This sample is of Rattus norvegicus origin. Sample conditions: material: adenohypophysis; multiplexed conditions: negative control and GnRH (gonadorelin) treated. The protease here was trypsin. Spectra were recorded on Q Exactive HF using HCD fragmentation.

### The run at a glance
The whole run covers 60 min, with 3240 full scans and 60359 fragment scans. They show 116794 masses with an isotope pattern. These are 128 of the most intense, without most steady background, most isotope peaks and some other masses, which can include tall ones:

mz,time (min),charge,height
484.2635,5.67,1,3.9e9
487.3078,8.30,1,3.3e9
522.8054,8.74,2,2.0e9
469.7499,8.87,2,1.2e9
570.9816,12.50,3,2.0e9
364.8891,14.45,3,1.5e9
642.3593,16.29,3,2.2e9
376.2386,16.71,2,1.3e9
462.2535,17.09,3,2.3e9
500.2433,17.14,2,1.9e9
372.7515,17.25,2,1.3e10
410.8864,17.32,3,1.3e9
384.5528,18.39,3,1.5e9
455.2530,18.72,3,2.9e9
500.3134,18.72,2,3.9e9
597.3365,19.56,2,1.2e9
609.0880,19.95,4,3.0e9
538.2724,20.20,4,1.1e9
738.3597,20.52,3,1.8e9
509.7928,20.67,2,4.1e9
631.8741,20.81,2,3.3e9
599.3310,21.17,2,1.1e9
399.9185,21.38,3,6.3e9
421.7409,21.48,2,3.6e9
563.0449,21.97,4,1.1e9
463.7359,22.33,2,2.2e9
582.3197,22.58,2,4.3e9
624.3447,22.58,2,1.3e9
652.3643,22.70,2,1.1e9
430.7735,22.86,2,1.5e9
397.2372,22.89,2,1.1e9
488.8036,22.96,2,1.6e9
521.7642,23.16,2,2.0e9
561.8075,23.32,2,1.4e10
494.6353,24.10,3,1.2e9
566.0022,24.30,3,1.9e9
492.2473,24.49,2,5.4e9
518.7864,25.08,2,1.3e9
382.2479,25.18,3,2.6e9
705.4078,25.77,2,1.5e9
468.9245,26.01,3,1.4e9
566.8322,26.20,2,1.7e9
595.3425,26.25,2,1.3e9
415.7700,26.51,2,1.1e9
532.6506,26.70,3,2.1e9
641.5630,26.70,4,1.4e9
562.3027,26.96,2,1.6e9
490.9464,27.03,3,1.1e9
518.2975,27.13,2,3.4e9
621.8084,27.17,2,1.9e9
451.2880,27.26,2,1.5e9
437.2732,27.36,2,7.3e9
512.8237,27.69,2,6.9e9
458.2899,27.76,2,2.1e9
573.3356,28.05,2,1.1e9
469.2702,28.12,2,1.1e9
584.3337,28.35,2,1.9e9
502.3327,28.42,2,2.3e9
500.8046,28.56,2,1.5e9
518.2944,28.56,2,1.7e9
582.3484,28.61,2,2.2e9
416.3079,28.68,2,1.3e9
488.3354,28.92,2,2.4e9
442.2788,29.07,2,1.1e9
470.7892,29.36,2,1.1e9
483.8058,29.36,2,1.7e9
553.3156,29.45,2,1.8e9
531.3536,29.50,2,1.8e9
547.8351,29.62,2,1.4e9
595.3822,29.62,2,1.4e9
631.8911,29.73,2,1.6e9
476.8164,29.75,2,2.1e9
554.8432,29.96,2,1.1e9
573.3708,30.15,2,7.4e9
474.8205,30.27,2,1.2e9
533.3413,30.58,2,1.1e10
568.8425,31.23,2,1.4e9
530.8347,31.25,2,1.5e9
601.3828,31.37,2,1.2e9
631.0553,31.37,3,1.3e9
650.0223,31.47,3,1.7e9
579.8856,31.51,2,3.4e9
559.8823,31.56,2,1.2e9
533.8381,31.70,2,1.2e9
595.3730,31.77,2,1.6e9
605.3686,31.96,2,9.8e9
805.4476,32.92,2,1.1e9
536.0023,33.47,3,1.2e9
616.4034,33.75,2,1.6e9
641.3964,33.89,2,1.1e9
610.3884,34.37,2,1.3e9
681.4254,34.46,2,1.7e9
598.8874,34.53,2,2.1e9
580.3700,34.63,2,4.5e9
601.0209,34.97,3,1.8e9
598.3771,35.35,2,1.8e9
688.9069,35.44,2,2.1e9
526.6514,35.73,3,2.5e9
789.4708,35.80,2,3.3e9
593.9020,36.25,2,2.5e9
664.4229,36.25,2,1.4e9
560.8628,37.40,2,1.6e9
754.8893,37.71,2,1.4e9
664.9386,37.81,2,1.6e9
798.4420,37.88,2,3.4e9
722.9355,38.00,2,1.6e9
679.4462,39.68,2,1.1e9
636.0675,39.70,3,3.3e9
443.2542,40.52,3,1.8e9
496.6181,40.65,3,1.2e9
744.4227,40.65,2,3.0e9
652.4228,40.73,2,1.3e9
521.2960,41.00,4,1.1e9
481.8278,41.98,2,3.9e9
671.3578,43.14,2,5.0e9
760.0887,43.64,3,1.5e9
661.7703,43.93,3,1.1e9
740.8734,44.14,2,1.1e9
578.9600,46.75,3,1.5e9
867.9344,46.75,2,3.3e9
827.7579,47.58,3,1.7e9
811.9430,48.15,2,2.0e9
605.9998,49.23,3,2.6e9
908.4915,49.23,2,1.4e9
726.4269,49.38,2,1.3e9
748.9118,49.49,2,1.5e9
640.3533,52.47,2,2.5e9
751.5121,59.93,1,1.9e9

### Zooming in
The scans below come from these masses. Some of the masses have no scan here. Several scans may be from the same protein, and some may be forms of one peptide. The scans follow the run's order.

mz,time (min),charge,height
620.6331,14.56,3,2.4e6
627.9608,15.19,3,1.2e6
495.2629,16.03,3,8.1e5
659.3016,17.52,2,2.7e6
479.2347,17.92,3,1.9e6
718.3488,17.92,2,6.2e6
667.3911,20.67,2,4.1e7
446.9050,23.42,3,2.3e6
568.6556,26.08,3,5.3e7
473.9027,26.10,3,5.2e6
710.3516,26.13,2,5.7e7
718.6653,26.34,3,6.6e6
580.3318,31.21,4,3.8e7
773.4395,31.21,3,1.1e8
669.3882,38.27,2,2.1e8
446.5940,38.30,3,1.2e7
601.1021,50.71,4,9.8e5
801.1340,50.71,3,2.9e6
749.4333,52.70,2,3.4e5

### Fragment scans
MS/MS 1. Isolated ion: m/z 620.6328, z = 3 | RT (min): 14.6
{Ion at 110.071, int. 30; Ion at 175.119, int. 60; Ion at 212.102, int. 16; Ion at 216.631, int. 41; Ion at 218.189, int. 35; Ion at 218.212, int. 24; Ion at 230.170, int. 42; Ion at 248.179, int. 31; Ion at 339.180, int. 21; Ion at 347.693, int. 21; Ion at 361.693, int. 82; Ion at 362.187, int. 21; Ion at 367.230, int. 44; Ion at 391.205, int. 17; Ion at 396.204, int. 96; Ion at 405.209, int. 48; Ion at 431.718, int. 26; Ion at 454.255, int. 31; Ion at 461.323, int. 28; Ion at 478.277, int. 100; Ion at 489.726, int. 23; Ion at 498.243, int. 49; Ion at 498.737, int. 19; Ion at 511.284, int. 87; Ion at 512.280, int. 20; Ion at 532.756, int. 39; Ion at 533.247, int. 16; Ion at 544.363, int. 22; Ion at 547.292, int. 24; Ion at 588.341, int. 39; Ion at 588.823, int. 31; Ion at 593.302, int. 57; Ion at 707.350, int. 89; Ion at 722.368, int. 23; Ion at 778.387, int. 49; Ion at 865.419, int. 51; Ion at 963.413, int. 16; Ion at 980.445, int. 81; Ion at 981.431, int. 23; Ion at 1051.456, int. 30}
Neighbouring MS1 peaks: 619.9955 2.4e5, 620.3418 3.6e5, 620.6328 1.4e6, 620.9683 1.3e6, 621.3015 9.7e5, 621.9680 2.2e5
Interpreted peaks: 110.07 [imm H], 175.12 [y1], 212.10 [internal-PN], 230.17 [whole tag], 361.69 [b5^2], 367.23 [b1], 396.20 [b6-H2O^2], 405.21 [b6^2], 431.72 [b7-H2O^2], 478.28 [y4], 489.73 [b8-NH3^2], 498.24 [b8^2], 511.28 [b3], 532.76 [b9-H2O^2], 533.25 [b9-NH3^2], 593.30 [y5], 707.35 [y6], 778.39 [y7], 865.42 [y8], 963.41 [y9-NH3], 980.45 [y9]
Ranked matches: {"[+229.1629]-HSGPNSADSANDGFVR": "secure"}
Source protein: Heterogeneous nuclear ribonucleoprotein F (Hnrnpf, Q794E4)

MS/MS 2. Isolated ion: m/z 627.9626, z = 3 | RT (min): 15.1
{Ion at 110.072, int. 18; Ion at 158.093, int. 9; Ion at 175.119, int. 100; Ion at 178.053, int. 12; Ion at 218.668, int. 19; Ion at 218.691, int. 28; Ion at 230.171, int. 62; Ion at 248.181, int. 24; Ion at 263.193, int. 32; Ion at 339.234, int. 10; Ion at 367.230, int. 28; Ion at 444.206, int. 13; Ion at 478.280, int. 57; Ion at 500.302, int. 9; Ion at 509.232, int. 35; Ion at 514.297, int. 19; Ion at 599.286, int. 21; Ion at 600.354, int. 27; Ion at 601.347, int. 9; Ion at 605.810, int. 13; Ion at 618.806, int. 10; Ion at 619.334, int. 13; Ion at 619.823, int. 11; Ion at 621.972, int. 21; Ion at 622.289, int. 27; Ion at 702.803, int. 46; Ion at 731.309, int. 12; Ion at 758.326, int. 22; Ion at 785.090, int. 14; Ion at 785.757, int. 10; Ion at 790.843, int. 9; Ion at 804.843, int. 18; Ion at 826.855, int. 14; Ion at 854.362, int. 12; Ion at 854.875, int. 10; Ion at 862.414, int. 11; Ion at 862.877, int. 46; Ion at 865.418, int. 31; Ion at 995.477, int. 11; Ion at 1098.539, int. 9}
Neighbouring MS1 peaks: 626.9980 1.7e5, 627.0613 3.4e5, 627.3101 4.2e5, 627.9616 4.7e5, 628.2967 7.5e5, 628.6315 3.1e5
Interpreted peaks: 110.07 [imm H], 158.09 [y1-NH3], 175.12 [y1], 230.17 [whole tag], 339.23 [a1], 367.23 [b1], 478.28 [y4], 509.23 [b8^2], 622.29 [p-NH3^3], 702.80 [b12^2], 731.31 [b13^2], 758.33 [y15^2], 804.84 [b14^2], 865.42 [y8]
Ranked matches: {"[+229.1629]-HSGPNSADSANDGFVR, carrying a sodium ion in place of a proton (+21.982 Da) at an undetermined site": "uncertain"}
Source protein: Heterogeneous nuclear ribonucleoprotein F (Hnrnpf, Q794E4), if the peptide is right

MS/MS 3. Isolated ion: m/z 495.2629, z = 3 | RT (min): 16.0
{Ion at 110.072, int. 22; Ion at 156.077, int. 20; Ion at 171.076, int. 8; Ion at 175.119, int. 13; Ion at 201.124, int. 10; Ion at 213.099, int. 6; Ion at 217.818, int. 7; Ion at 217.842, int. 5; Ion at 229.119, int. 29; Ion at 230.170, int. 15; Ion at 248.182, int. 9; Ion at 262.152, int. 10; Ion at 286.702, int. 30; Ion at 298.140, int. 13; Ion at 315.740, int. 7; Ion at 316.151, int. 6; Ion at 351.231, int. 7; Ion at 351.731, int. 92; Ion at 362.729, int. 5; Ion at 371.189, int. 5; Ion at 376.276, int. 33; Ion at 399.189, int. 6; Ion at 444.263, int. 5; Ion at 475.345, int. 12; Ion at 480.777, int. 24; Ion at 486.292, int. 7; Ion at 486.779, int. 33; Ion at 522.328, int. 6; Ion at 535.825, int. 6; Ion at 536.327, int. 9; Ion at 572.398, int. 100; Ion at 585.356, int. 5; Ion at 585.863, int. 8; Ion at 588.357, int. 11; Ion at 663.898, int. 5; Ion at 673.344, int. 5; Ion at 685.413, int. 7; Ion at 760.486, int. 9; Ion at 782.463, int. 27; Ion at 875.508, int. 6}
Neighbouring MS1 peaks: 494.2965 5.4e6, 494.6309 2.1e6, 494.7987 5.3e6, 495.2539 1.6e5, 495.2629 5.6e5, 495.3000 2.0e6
Interpreted peaks: 110.07 [imm H], 175.12 [y1], 230.17 [whole tag], 262.15 [y2], 444.26 [b2]
Ranked matches: {"[+229.1629]-DVISTPHQDSR": "uncertain"}
Source protein: Protein Atg16l2 (Atg16l2, D4A9M7), if the peptide is right

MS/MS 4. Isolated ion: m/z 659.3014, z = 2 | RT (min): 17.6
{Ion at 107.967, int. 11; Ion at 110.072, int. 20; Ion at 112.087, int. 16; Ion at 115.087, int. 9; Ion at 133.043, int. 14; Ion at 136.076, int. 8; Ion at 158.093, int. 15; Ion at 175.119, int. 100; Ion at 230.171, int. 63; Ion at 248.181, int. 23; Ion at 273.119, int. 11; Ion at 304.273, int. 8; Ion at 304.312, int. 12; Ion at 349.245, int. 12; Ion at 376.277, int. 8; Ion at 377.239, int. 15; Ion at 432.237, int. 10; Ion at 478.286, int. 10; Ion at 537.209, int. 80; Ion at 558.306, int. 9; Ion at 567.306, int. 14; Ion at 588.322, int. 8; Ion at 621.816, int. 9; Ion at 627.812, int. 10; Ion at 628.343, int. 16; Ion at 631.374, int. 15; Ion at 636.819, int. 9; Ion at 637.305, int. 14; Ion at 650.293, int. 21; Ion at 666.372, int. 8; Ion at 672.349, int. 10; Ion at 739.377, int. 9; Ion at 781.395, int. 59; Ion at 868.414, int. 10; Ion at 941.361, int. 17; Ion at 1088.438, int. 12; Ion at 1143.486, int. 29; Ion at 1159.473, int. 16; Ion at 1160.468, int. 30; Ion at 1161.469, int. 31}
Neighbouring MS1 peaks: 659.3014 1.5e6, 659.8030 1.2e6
Interpreted peaks: 112.09 [imm R-NH3], 133.04 [imm C(cam)], 158.09 [y1-NH3], 175.12 [y1], 230.17 [whole tag], 273.12 [y2-NH3], 349.25 [a1], 377.24 [b1], 478.29 [b2], 537.21 [y4], 650.29 [p-H2O^2], 666.37 [b4], 781.40 [b5], 941.36 [y8], 1143.49 [b8]
Ranked matches: {"[+229.1629]-FTTSDSC[+57.0215]DR": "secure"}
Source protein: TLE family member 5 (Tle5, P63003)

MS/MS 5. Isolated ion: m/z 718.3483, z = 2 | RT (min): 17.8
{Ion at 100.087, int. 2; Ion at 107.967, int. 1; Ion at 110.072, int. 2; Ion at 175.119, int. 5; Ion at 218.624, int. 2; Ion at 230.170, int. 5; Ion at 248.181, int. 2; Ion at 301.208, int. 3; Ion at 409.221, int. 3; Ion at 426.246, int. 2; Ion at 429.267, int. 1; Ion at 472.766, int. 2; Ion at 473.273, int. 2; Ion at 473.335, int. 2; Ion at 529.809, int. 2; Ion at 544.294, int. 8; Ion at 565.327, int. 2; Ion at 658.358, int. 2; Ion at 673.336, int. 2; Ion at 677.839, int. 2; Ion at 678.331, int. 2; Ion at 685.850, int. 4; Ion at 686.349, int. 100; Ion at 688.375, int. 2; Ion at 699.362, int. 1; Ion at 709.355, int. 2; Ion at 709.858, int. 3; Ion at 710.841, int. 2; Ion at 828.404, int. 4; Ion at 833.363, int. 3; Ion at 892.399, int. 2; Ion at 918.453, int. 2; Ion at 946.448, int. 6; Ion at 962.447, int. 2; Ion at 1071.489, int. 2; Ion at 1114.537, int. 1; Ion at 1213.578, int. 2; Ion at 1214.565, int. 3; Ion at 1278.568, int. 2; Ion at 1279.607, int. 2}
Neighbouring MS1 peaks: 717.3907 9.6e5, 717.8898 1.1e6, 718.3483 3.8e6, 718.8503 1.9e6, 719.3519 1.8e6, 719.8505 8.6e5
Interpreted peaks: 175.12 [y1], 230.17 [whole tag], 301.21 [b1], 426.25 [y4-CH4SO], 429.27 [b2], 544.29 [b3], 673.34 [b4], 686.35 [p-CH4SO^2], 699.36 [y6-CH4SO], 828.40 [y7-CH4SO], 833.36 [b5], 892.40 [y7], 918.45 [a6], 946.45 [b6], 1071.49 [y9-CH4SO], 1114.54 [b8]
Ranked matches: {"[+229.1629]-AQDEC[+57.0215]LPAM[+15.9949]R": "secure"}
Source protein: Histidine-rich glycoprotein (Hrg, Q99PS8)

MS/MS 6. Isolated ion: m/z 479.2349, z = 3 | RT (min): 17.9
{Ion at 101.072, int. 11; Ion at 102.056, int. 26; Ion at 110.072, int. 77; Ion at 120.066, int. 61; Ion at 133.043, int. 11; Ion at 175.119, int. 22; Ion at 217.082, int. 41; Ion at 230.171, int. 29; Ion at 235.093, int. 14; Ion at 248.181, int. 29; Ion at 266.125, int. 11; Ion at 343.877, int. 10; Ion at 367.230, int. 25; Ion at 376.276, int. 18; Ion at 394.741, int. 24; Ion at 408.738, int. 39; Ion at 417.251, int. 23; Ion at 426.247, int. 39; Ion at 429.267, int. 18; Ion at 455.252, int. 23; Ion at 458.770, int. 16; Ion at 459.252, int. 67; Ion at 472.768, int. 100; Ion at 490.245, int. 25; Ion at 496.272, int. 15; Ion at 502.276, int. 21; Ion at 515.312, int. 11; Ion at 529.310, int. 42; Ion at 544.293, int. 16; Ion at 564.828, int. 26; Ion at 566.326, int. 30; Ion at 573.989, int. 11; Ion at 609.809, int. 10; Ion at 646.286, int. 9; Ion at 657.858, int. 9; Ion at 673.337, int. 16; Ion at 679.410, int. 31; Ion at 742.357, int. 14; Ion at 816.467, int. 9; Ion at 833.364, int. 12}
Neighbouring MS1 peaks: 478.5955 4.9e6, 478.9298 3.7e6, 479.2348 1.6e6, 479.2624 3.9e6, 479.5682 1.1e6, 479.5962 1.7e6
Same neutral mass as scan 5, in a different charge state and at about the same time. Shared peaks include that scan's b2, b3, b4, b5 and y1.
Interpreted peaks: 101.07 [imm Q], 102.06 [imm E], 133.04 [imm C(cam)], 175.12 [y1], 230.17 [whole tag], 426.25 [y4-CH4SO], 429.27 [b2], 490.25 [y4], 544.29 [b3], 673.34 [b4], 833.36 [b5]
Ranked matches: {"[+229.1629]-AQDEC[+57.0215]LPAM[+15.9949]R": "probable"}
Source protein: Histidine-rich glycoprotein (Hrg, Q99PS8)

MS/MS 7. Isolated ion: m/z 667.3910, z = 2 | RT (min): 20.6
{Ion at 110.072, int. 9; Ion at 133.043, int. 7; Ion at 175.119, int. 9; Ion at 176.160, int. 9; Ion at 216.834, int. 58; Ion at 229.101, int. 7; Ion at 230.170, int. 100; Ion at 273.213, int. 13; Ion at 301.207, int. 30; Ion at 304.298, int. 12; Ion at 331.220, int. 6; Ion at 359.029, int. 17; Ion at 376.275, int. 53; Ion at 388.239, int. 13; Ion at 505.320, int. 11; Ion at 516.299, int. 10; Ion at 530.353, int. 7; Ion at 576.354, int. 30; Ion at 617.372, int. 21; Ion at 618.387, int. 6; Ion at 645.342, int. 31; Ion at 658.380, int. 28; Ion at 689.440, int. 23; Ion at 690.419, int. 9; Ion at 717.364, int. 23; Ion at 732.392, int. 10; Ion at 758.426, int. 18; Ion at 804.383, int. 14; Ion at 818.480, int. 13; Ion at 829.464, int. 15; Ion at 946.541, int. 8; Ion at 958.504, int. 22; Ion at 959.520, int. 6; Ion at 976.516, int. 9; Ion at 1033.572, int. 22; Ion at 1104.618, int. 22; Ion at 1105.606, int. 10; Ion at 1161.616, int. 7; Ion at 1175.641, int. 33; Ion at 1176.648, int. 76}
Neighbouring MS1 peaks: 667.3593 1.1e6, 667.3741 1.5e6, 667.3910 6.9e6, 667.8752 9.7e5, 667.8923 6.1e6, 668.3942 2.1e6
Interpreted peaks: 230.17 [whole tag], 273.21 [a1], 301.21 [b1], 376.28 [y1], 388.24 [b2], 505.32 [y2], 516.30 [b3], 576.35 [y3], 645.34 [b4], 658.38 [p-H2O^2], 689.44 [y4], 758.43 [b5], 818.48 [y5], 829.46 [b6], 946.54 [y6], 958.50 [b7], 1033.57 [y7]
Ranked matches: {"[+229.1629]-ASQELAEK[+229.1629]": "favoured", "[+229.1629]-ASQEIAEK[+229.1629]": "outside chance"}
Source protein: Heterogeneous nuclear ribonucleoprotein F (Hnrnpf, Q794E4) (or a close relative)

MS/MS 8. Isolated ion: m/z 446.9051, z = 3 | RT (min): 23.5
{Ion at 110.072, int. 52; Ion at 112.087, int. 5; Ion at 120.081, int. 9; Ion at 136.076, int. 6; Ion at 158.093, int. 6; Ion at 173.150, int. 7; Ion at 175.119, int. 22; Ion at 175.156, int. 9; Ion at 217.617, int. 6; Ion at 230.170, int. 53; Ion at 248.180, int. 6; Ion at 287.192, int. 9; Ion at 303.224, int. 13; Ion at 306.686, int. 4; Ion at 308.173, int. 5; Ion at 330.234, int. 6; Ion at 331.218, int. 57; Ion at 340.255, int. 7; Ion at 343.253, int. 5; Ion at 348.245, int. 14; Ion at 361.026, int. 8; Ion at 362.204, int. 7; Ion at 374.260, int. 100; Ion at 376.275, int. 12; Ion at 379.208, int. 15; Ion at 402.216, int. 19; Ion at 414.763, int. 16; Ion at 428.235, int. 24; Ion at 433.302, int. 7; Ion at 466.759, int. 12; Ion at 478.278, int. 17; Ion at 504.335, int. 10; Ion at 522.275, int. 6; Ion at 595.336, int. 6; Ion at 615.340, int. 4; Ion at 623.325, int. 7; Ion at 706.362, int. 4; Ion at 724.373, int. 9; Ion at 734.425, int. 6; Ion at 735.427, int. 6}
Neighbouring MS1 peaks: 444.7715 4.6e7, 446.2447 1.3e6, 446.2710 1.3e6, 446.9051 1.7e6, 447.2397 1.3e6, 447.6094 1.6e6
Interpreted peaks: 110.07 [imm H], 112.09 [imm R-NH3], 120.08 [imm F], 136.08 [imm Y], 158.09 [y1-NH3], 175.12 [y1], 230.17 [whole tag], 308.17 [y5^2], 379.21 [y3], 478.28 [y4], 522.28 [b2], 595.34 [a3], 615.34 [y5], 623.33 [b3], 706.36 [b4-H2O], 724.37 [b4]
Ranked matches: {"[+229.1629]-YETTHVFGR": "secure"}
Source protein: Histone acetyltransferase (Kat2a, D4ACX5)

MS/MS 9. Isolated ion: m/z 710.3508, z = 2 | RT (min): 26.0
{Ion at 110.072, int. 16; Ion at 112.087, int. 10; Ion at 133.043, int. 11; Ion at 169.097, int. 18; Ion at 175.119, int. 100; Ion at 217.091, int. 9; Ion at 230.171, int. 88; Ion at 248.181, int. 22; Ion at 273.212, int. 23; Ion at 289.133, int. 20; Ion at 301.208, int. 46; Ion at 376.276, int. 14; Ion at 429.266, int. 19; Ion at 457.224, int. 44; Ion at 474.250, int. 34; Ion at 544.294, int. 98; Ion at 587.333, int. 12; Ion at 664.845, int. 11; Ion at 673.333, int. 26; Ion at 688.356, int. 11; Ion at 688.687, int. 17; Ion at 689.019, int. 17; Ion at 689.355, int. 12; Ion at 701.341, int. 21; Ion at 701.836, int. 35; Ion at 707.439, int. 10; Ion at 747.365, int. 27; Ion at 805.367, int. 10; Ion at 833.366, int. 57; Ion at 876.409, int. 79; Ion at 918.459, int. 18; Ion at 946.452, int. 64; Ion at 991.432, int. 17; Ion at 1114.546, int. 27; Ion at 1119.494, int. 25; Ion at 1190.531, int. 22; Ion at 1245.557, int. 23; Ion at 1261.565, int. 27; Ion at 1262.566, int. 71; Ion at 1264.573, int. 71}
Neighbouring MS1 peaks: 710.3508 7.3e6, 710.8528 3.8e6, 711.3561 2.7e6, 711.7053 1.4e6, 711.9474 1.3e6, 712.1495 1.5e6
Against scan 5, this peptide measures about 15.99 Da lighter. Recurring here: scan 5's b1, b2, b3, b4, b5, b6, b8 and y1. Moved by the same mass: that scan's y7 to 876.41.
Interpreted peaks: 112.09 [imm R-NH3], 133.04 [imm C(cam)], 169.10 [internal-PA], 175.12 [y1], 230.17 [whole tag], 273.21 [a1], 289.13 [y2-NH3], 301.21 [b1], 429.27 [b2], 457.22 [y4-NH3], 474.25 [y4], 544.29 [b3], 587.33 [y5], 673.33 [b4], 701.34 [p-H2O^2], 701.84 [p-NH3^2], 747.37 [y6], 805.37 [a5], 833.37 [b5], 876.41 [y7], 918.46 [a6], 946.45 [b6], 991.43 [y8], 1114.55 [b8], 1119.49 [y9]
Ranked matches: {"[+229.1629]-AQDEC[+57.0215]LPAMR": "secure"}
Source protein: Histidine-rich glycoprotein (Hrg, Q99PS8)

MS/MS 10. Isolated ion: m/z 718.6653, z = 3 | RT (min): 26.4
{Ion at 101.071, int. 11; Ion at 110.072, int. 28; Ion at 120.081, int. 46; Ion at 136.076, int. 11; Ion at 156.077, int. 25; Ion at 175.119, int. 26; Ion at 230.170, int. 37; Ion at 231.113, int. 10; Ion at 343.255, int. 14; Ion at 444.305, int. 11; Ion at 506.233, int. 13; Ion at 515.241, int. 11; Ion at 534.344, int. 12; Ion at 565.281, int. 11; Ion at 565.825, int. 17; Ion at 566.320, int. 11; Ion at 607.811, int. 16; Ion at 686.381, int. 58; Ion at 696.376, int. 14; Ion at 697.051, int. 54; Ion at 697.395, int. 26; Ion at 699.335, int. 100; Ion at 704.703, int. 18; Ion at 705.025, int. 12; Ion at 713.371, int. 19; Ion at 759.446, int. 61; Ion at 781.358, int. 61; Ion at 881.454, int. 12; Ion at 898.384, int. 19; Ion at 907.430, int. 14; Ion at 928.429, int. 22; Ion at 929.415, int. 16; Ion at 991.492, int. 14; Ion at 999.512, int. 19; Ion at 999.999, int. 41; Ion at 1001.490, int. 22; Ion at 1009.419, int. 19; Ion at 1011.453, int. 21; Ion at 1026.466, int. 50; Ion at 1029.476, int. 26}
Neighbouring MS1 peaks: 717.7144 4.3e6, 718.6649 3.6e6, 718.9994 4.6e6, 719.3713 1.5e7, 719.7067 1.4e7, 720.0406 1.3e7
Interpreted peaks: 101.07 [imm Q], 110.07 [imm H], 120.08 [imm F], 136.08 [imm Y], 156.08 [y1], 230.17 [whole tag], 565.28 [b3], 781.36 [b5], 898.38 [y8], 928.43 [b6], 1009.42 [y9-NH3], 1029.48 [b7]
Ranked matches: {"[+229.1629]-YGDSEFTVQSTTGHC[+57.0215]VH": "probable"}
Source protein: Heterogeneous nuclear ribonucleoprotein F (Hnrnpf, Q794E4)

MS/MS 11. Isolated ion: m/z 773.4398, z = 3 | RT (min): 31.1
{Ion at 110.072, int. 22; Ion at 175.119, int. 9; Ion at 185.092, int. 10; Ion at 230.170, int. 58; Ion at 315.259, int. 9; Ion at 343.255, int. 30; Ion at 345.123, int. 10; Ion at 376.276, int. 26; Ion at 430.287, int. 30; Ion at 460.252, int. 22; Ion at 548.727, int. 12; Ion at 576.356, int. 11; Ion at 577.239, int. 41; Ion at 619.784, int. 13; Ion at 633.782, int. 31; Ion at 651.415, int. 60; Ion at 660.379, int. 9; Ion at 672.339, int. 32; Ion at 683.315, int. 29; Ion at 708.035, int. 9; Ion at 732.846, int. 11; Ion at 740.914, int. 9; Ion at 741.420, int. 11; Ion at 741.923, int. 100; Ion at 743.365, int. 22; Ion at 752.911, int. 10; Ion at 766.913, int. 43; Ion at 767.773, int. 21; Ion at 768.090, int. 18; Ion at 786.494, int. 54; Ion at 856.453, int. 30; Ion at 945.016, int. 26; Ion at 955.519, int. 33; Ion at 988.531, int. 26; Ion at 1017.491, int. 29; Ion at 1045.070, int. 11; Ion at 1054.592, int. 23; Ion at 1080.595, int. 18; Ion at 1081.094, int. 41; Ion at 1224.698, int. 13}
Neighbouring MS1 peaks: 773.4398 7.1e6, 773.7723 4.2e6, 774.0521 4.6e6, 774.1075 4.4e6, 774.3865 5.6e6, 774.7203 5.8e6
Interpreted peaks: 230.17 [whole tag], 315.26 [a1], 343.26 [b1], 376.28 [y1], 430.29 [b2], 576.36 [y3], 651.42 [y8^2], 766.91 [b10^2], 786.49 [y5], 945.02 [y13^2], 988.53 [y14^2], 1017.49 [b7]
Ranked matches: {"[+229.1629]-LSPTNC[+57.0215]DASK[+229.1629]PLAEK[+229.1629]": "probable"}
Source protein: Histidine-rich glycoprotein (Hrg, Q99PS8)

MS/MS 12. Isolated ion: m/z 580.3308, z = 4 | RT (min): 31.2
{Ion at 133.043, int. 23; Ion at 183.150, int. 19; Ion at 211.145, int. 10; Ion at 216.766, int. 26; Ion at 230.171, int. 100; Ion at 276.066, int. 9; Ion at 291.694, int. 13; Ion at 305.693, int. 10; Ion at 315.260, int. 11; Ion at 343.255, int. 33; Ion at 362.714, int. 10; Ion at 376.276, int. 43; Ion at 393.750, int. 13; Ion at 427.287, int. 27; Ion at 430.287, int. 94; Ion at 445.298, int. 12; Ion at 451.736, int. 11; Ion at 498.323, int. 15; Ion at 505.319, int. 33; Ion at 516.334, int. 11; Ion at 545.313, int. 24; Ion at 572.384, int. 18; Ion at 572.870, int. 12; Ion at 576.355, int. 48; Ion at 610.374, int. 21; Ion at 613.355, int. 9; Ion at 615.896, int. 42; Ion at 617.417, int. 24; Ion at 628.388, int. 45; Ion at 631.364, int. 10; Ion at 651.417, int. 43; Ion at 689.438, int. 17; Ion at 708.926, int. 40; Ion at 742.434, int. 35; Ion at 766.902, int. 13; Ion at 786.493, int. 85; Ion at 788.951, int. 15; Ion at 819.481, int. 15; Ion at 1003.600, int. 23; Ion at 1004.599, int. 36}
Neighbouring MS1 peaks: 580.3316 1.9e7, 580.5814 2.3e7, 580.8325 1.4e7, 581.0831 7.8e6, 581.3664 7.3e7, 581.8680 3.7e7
Same neutral mass as scan 11, in a different charge state and at about the same time. Shared peaks include that scan's b1, b2, y1, y3, y5 and y8^2.
Interpreted peaks: 133.04 [imm C(cam)], 183.15 [internal-PL-CO], 211.15 [internal-PL], 230.17 [whole tag], 276.07 [internal-C[+57.0215]D], 315.26 [a1], 343.26 [b1], 376.28 [y1], 393.75 [y5^2], 427.29 [internal-SK[+229.1629]-H2O], 430.29 [b2], 445.30 [internal-SK[+229.1629]], 498.32 [internal-ASK[+229.1629]-H2O], 505.32 [y2], 516.33 [internal-ASK[+229.1629]], 572.38 [y6^2], 576.36 [y3], 610.37 [b4-H2O], 615.90 [y7^2], 628.39 [b4], 631.36 [internal-DASK[+229.1629]], 651.42 [y8^2], 689.44 [y4], 708.93 [y9^2], 742.43 [b5], 786.49 [y5], 788.95 [y10^2]
Ranked matches: {"[+229.1629]-LSPTNC[+57.0215]DASK[+229.1629]PLAEK[+229.1629]": "secure"}
Source protein: Histidine-rich glycoprotein (Hrg, Q99PS8)

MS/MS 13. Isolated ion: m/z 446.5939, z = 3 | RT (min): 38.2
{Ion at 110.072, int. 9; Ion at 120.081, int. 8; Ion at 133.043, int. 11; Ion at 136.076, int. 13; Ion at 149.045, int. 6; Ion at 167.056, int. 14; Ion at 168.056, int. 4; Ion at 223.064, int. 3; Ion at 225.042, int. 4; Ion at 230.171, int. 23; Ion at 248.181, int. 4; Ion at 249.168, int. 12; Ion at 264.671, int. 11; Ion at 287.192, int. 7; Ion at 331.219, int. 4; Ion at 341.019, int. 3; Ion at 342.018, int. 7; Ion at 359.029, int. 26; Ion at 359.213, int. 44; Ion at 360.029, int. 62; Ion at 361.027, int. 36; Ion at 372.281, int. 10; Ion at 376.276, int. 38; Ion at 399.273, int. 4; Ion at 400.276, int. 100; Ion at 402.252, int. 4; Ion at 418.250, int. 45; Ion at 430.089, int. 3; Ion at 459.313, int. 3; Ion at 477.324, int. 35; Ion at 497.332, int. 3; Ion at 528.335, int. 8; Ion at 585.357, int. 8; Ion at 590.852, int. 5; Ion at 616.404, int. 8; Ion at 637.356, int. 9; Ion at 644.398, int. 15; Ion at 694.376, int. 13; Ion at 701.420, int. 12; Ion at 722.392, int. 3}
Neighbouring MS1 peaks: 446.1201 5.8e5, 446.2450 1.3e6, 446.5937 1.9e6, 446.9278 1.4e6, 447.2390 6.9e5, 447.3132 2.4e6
Interpreted peaks: 120.08 [imm F], 133.04 [imm C(cam)], 230.17 [whole tag], 287.19 [b1], 372.28 [a2], 376.28 [y1], 400.28 [b2], 459.31 [y2-H2O], 477.32 [y2], 497.33 [b3], 616.40 [a4], 637.36 [y3], 644.40 [b4], 694.38 [y4], 701.42 [b5]
Ranked matches: {"[+229.1629]-GLPFGC[+57.0215]TK[+229.1629]": "secure"}
Source protein: Heterogeneous nuclear ribonucleoprotein F (Hnrnpf, Q794E4)

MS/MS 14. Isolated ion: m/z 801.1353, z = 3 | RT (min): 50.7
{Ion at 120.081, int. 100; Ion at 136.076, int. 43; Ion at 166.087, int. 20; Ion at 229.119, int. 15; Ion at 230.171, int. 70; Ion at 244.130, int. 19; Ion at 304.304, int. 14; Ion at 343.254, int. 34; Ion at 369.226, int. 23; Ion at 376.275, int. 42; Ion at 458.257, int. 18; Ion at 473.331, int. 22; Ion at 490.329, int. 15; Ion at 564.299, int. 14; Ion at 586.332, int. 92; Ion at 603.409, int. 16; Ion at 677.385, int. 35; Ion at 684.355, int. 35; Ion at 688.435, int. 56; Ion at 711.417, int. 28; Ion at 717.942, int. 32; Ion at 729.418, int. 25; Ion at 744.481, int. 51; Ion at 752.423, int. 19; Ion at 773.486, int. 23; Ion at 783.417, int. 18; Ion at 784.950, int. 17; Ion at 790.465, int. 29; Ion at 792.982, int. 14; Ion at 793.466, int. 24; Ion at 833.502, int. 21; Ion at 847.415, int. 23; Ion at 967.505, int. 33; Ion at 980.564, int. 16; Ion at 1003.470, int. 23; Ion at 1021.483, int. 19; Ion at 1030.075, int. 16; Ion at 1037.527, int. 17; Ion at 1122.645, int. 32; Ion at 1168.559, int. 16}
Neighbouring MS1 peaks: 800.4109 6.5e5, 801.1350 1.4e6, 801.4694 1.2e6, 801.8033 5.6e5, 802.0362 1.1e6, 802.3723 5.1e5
Interpreted peaks: 120.08 [imm F], 230.17 [whole tag], 343.25 [b1], 376.28 [y1], 490.33 [b2], 603.41 [b3], 711.42 [y8^2], 717.94 [b8^2], 784.95 [y9^2], 833.50 [b5], 967.51 [y6], 980.56 [b6], 1030.08 [y13^2]
Ranked matches: {"[+229.1629]-LFITEFPK[+229.1629]PEFMSK[+229.1629]": "secure"}
Source protein: 5'-AMP-activated protein kinase subunit gamma-1 (Prkag1, P80385)

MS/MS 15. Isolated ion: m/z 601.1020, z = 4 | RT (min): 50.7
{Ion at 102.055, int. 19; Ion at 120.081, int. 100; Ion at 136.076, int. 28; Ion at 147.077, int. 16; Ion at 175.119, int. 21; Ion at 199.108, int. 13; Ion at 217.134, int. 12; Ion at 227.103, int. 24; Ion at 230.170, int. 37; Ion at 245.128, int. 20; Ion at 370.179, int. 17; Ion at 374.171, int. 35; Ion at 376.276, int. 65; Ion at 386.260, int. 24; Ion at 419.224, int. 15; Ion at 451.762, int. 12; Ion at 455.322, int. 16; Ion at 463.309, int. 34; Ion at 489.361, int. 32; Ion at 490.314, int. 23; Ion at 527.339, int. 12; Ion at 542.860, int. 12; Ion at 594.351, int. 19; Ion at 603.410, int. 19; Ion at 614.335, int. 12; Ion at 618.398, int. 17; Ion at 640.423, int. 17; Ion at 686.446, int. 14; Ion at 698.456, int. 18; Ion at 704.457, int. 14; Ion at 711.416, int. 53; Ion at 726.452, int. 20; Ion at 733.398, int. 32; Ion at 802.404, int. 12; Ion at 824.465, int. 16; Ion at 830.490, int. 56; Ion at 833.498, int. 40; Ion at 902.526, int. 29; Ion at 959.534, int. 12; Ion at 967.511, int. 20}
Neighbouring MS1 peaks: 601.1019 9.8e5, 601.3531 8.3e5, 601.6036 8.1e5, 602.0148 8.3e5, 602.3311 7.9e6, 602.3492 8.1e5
The same neutral mass as scan 14, in a different charge state and at about the same time. Shared peaks include that scan's b3, b5, y1, y6 and y8^2.
Interpreted peaks: 102.06 [imm E], 120.08 [imm F], 230.17 [whole tag], 374.17 [internal-EFP], 376.28 [y1], 463.31 [y2], 594.35 [y3], 603.41 [b3], 686.45 [b4-H2O], 704.46 [b4], 711.42 [y8^2], 833.50 [b5], 967.51 [y6]
Ranked matches: {"[+229.1629]-LFITEFPK[+229.1629]PEFMSK[+229.1629]": "secure"}
Source protein: 5'-AMP-activated protein kinase subunit gamma-1 (Prkag1, P80385)

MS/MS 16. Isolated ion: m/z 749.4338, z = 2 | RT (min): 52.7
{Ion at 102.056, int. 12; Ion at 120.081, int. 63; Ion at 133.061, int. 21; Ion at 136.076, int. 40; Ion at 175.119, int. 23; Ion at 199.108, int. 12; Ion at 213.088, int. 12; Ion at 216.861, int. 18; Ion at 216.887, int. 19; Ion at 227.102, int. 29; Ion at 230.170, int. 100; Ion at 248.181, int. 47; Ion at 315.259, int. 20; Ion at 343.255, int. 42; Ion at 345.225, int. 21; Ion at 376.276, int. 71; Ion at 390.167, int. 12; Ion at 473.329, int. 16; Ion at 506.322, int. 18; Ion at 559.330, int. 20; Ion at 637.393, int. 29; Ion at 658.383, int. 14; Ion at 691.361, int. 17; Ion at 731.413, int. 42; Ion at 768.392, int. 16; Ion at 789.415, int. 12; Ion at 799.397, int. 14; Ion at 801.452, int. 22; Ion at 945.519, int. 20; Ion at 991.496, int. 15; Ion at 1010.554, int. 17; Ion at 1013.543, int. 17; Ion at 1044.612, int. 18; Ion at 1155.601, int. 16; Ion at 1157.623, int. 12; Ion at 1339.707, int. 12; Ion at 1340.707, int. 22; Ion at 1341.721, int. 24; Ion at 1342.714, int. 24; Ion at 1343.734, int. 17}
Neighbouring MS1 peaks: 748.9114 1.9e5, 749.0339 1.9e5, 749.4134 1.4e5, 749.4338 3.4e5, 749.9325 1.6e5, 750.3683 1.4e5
Interpreted peaks: 102.06 [imm E], 120.08 [imm F], 230.17 [whole tag], 315.26 [a1], 343.26 [b1], 376.28 [y1], 658.38 [b3], 789.42 [b4], 1155.60 [y7]
Ranked matches: {"[+229.1629]-LWEMFSVK[+229.1629]": "secure"}
Source protein: Potassium channel tetramerisation domain containing 12b (Kctd12b, A0A8I6A7D3)

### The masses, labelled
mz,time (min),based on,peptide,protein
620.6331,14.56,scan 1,[+229.1629]-HSGPNSADSANDGFVR,Hnrnpf
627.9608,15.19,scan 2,"[+229.1629]-HSGPNSADSANDGFVR plus a sodium ion in place of a proton (+21.982 Da), site not determined (only a guess)","Hnrnpf, if the peptide is right"
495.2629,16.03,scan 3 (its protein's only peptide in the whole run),[+229.1629]-DVISTPHQDSR (uncertain),"Atg16l2, if the peptide is right (rests on one peptide)"
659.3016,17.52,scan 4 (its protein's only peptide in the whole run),[+229.1629]-FTTSDSC[+57.0215]DR,Tle5 (rests on one peptide)
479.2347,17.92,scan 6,[+229.1629]-AQDEC[+57.0215]LPAM[+15.9949]R,Hrg
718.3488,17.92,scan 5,[+229.1629]-AQDEC[+57.0215]LPAM[+15.9949]R,Hrg
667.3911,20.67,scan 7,[+229.1629]-ASQELAEK[+229.1629] (I or L uncertain),Hnrnpf (or a close relative)
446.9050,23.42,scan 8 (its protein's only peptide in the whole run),[+229.1629]-YETTHVFGR,Kat2a (rests on one peptide)
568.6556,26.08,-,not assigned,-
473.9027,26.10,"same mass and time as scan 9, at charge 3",[+229.1629]-AQDEC[+57.0215]LPAMR,Hrg
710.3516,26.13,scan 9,[+229.1629]-AQDEC[+57.0215]LPAMR,Hrg
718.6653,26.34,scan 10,[+229.1629]-YGDSEFTVQSTTGHC[+57.0215]VH,Hnrnpf
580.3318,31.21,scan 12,[+229.1629]-LSPTNC[+57.0215]DASK[+229.1629]PLAEK[+229.1629],Hrg
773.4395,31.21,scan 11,[+229.1629]-LSPTNC[+57.0215]DASK[+229.1629]PLAEK[+229.1629],Hrg
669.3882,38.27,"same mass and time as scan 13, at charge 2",[+229.1629]-GLPFGC[+57.0215]TK[+229.1629],Hnrnpf
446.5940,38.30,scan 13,[+229.1629]-GLPFGC[+57.0215]TK[+229.1629],Hnrnpf
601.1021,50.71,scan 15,[+229.1629]-LFITEFPK[+229.1629]PEFMSK[+229.1629],Prkag1
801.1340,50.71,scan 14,[+229.1629]-LFITEFPK[+229.1629]PEFMSK[+229.1629],Prkag1
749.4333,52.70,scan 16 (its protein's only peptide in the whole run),[+229.1629]-LWEMFSVK[+229.1629],Kctd12b (rests on one peptide)

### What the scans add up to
- Scans 1, 7, 10 and 13: 4 peptides of Heterogeneous nuclear ribonucleoprotein F (Hnrnpf, Q794E4). These scans cover residues 99-114, 117-124, 160-167 and 276-292 of its 415 residues. 1 of the peptides could also come from a close relative. Scan 2 may belong here too.
- Scans 5, 6, 9, 11 and 12: 2 peptides of Histidine-rich glycoprotein (Hrg, Q99PS8). These scans cover residues 19-33 and 85-94 of its 525 residues.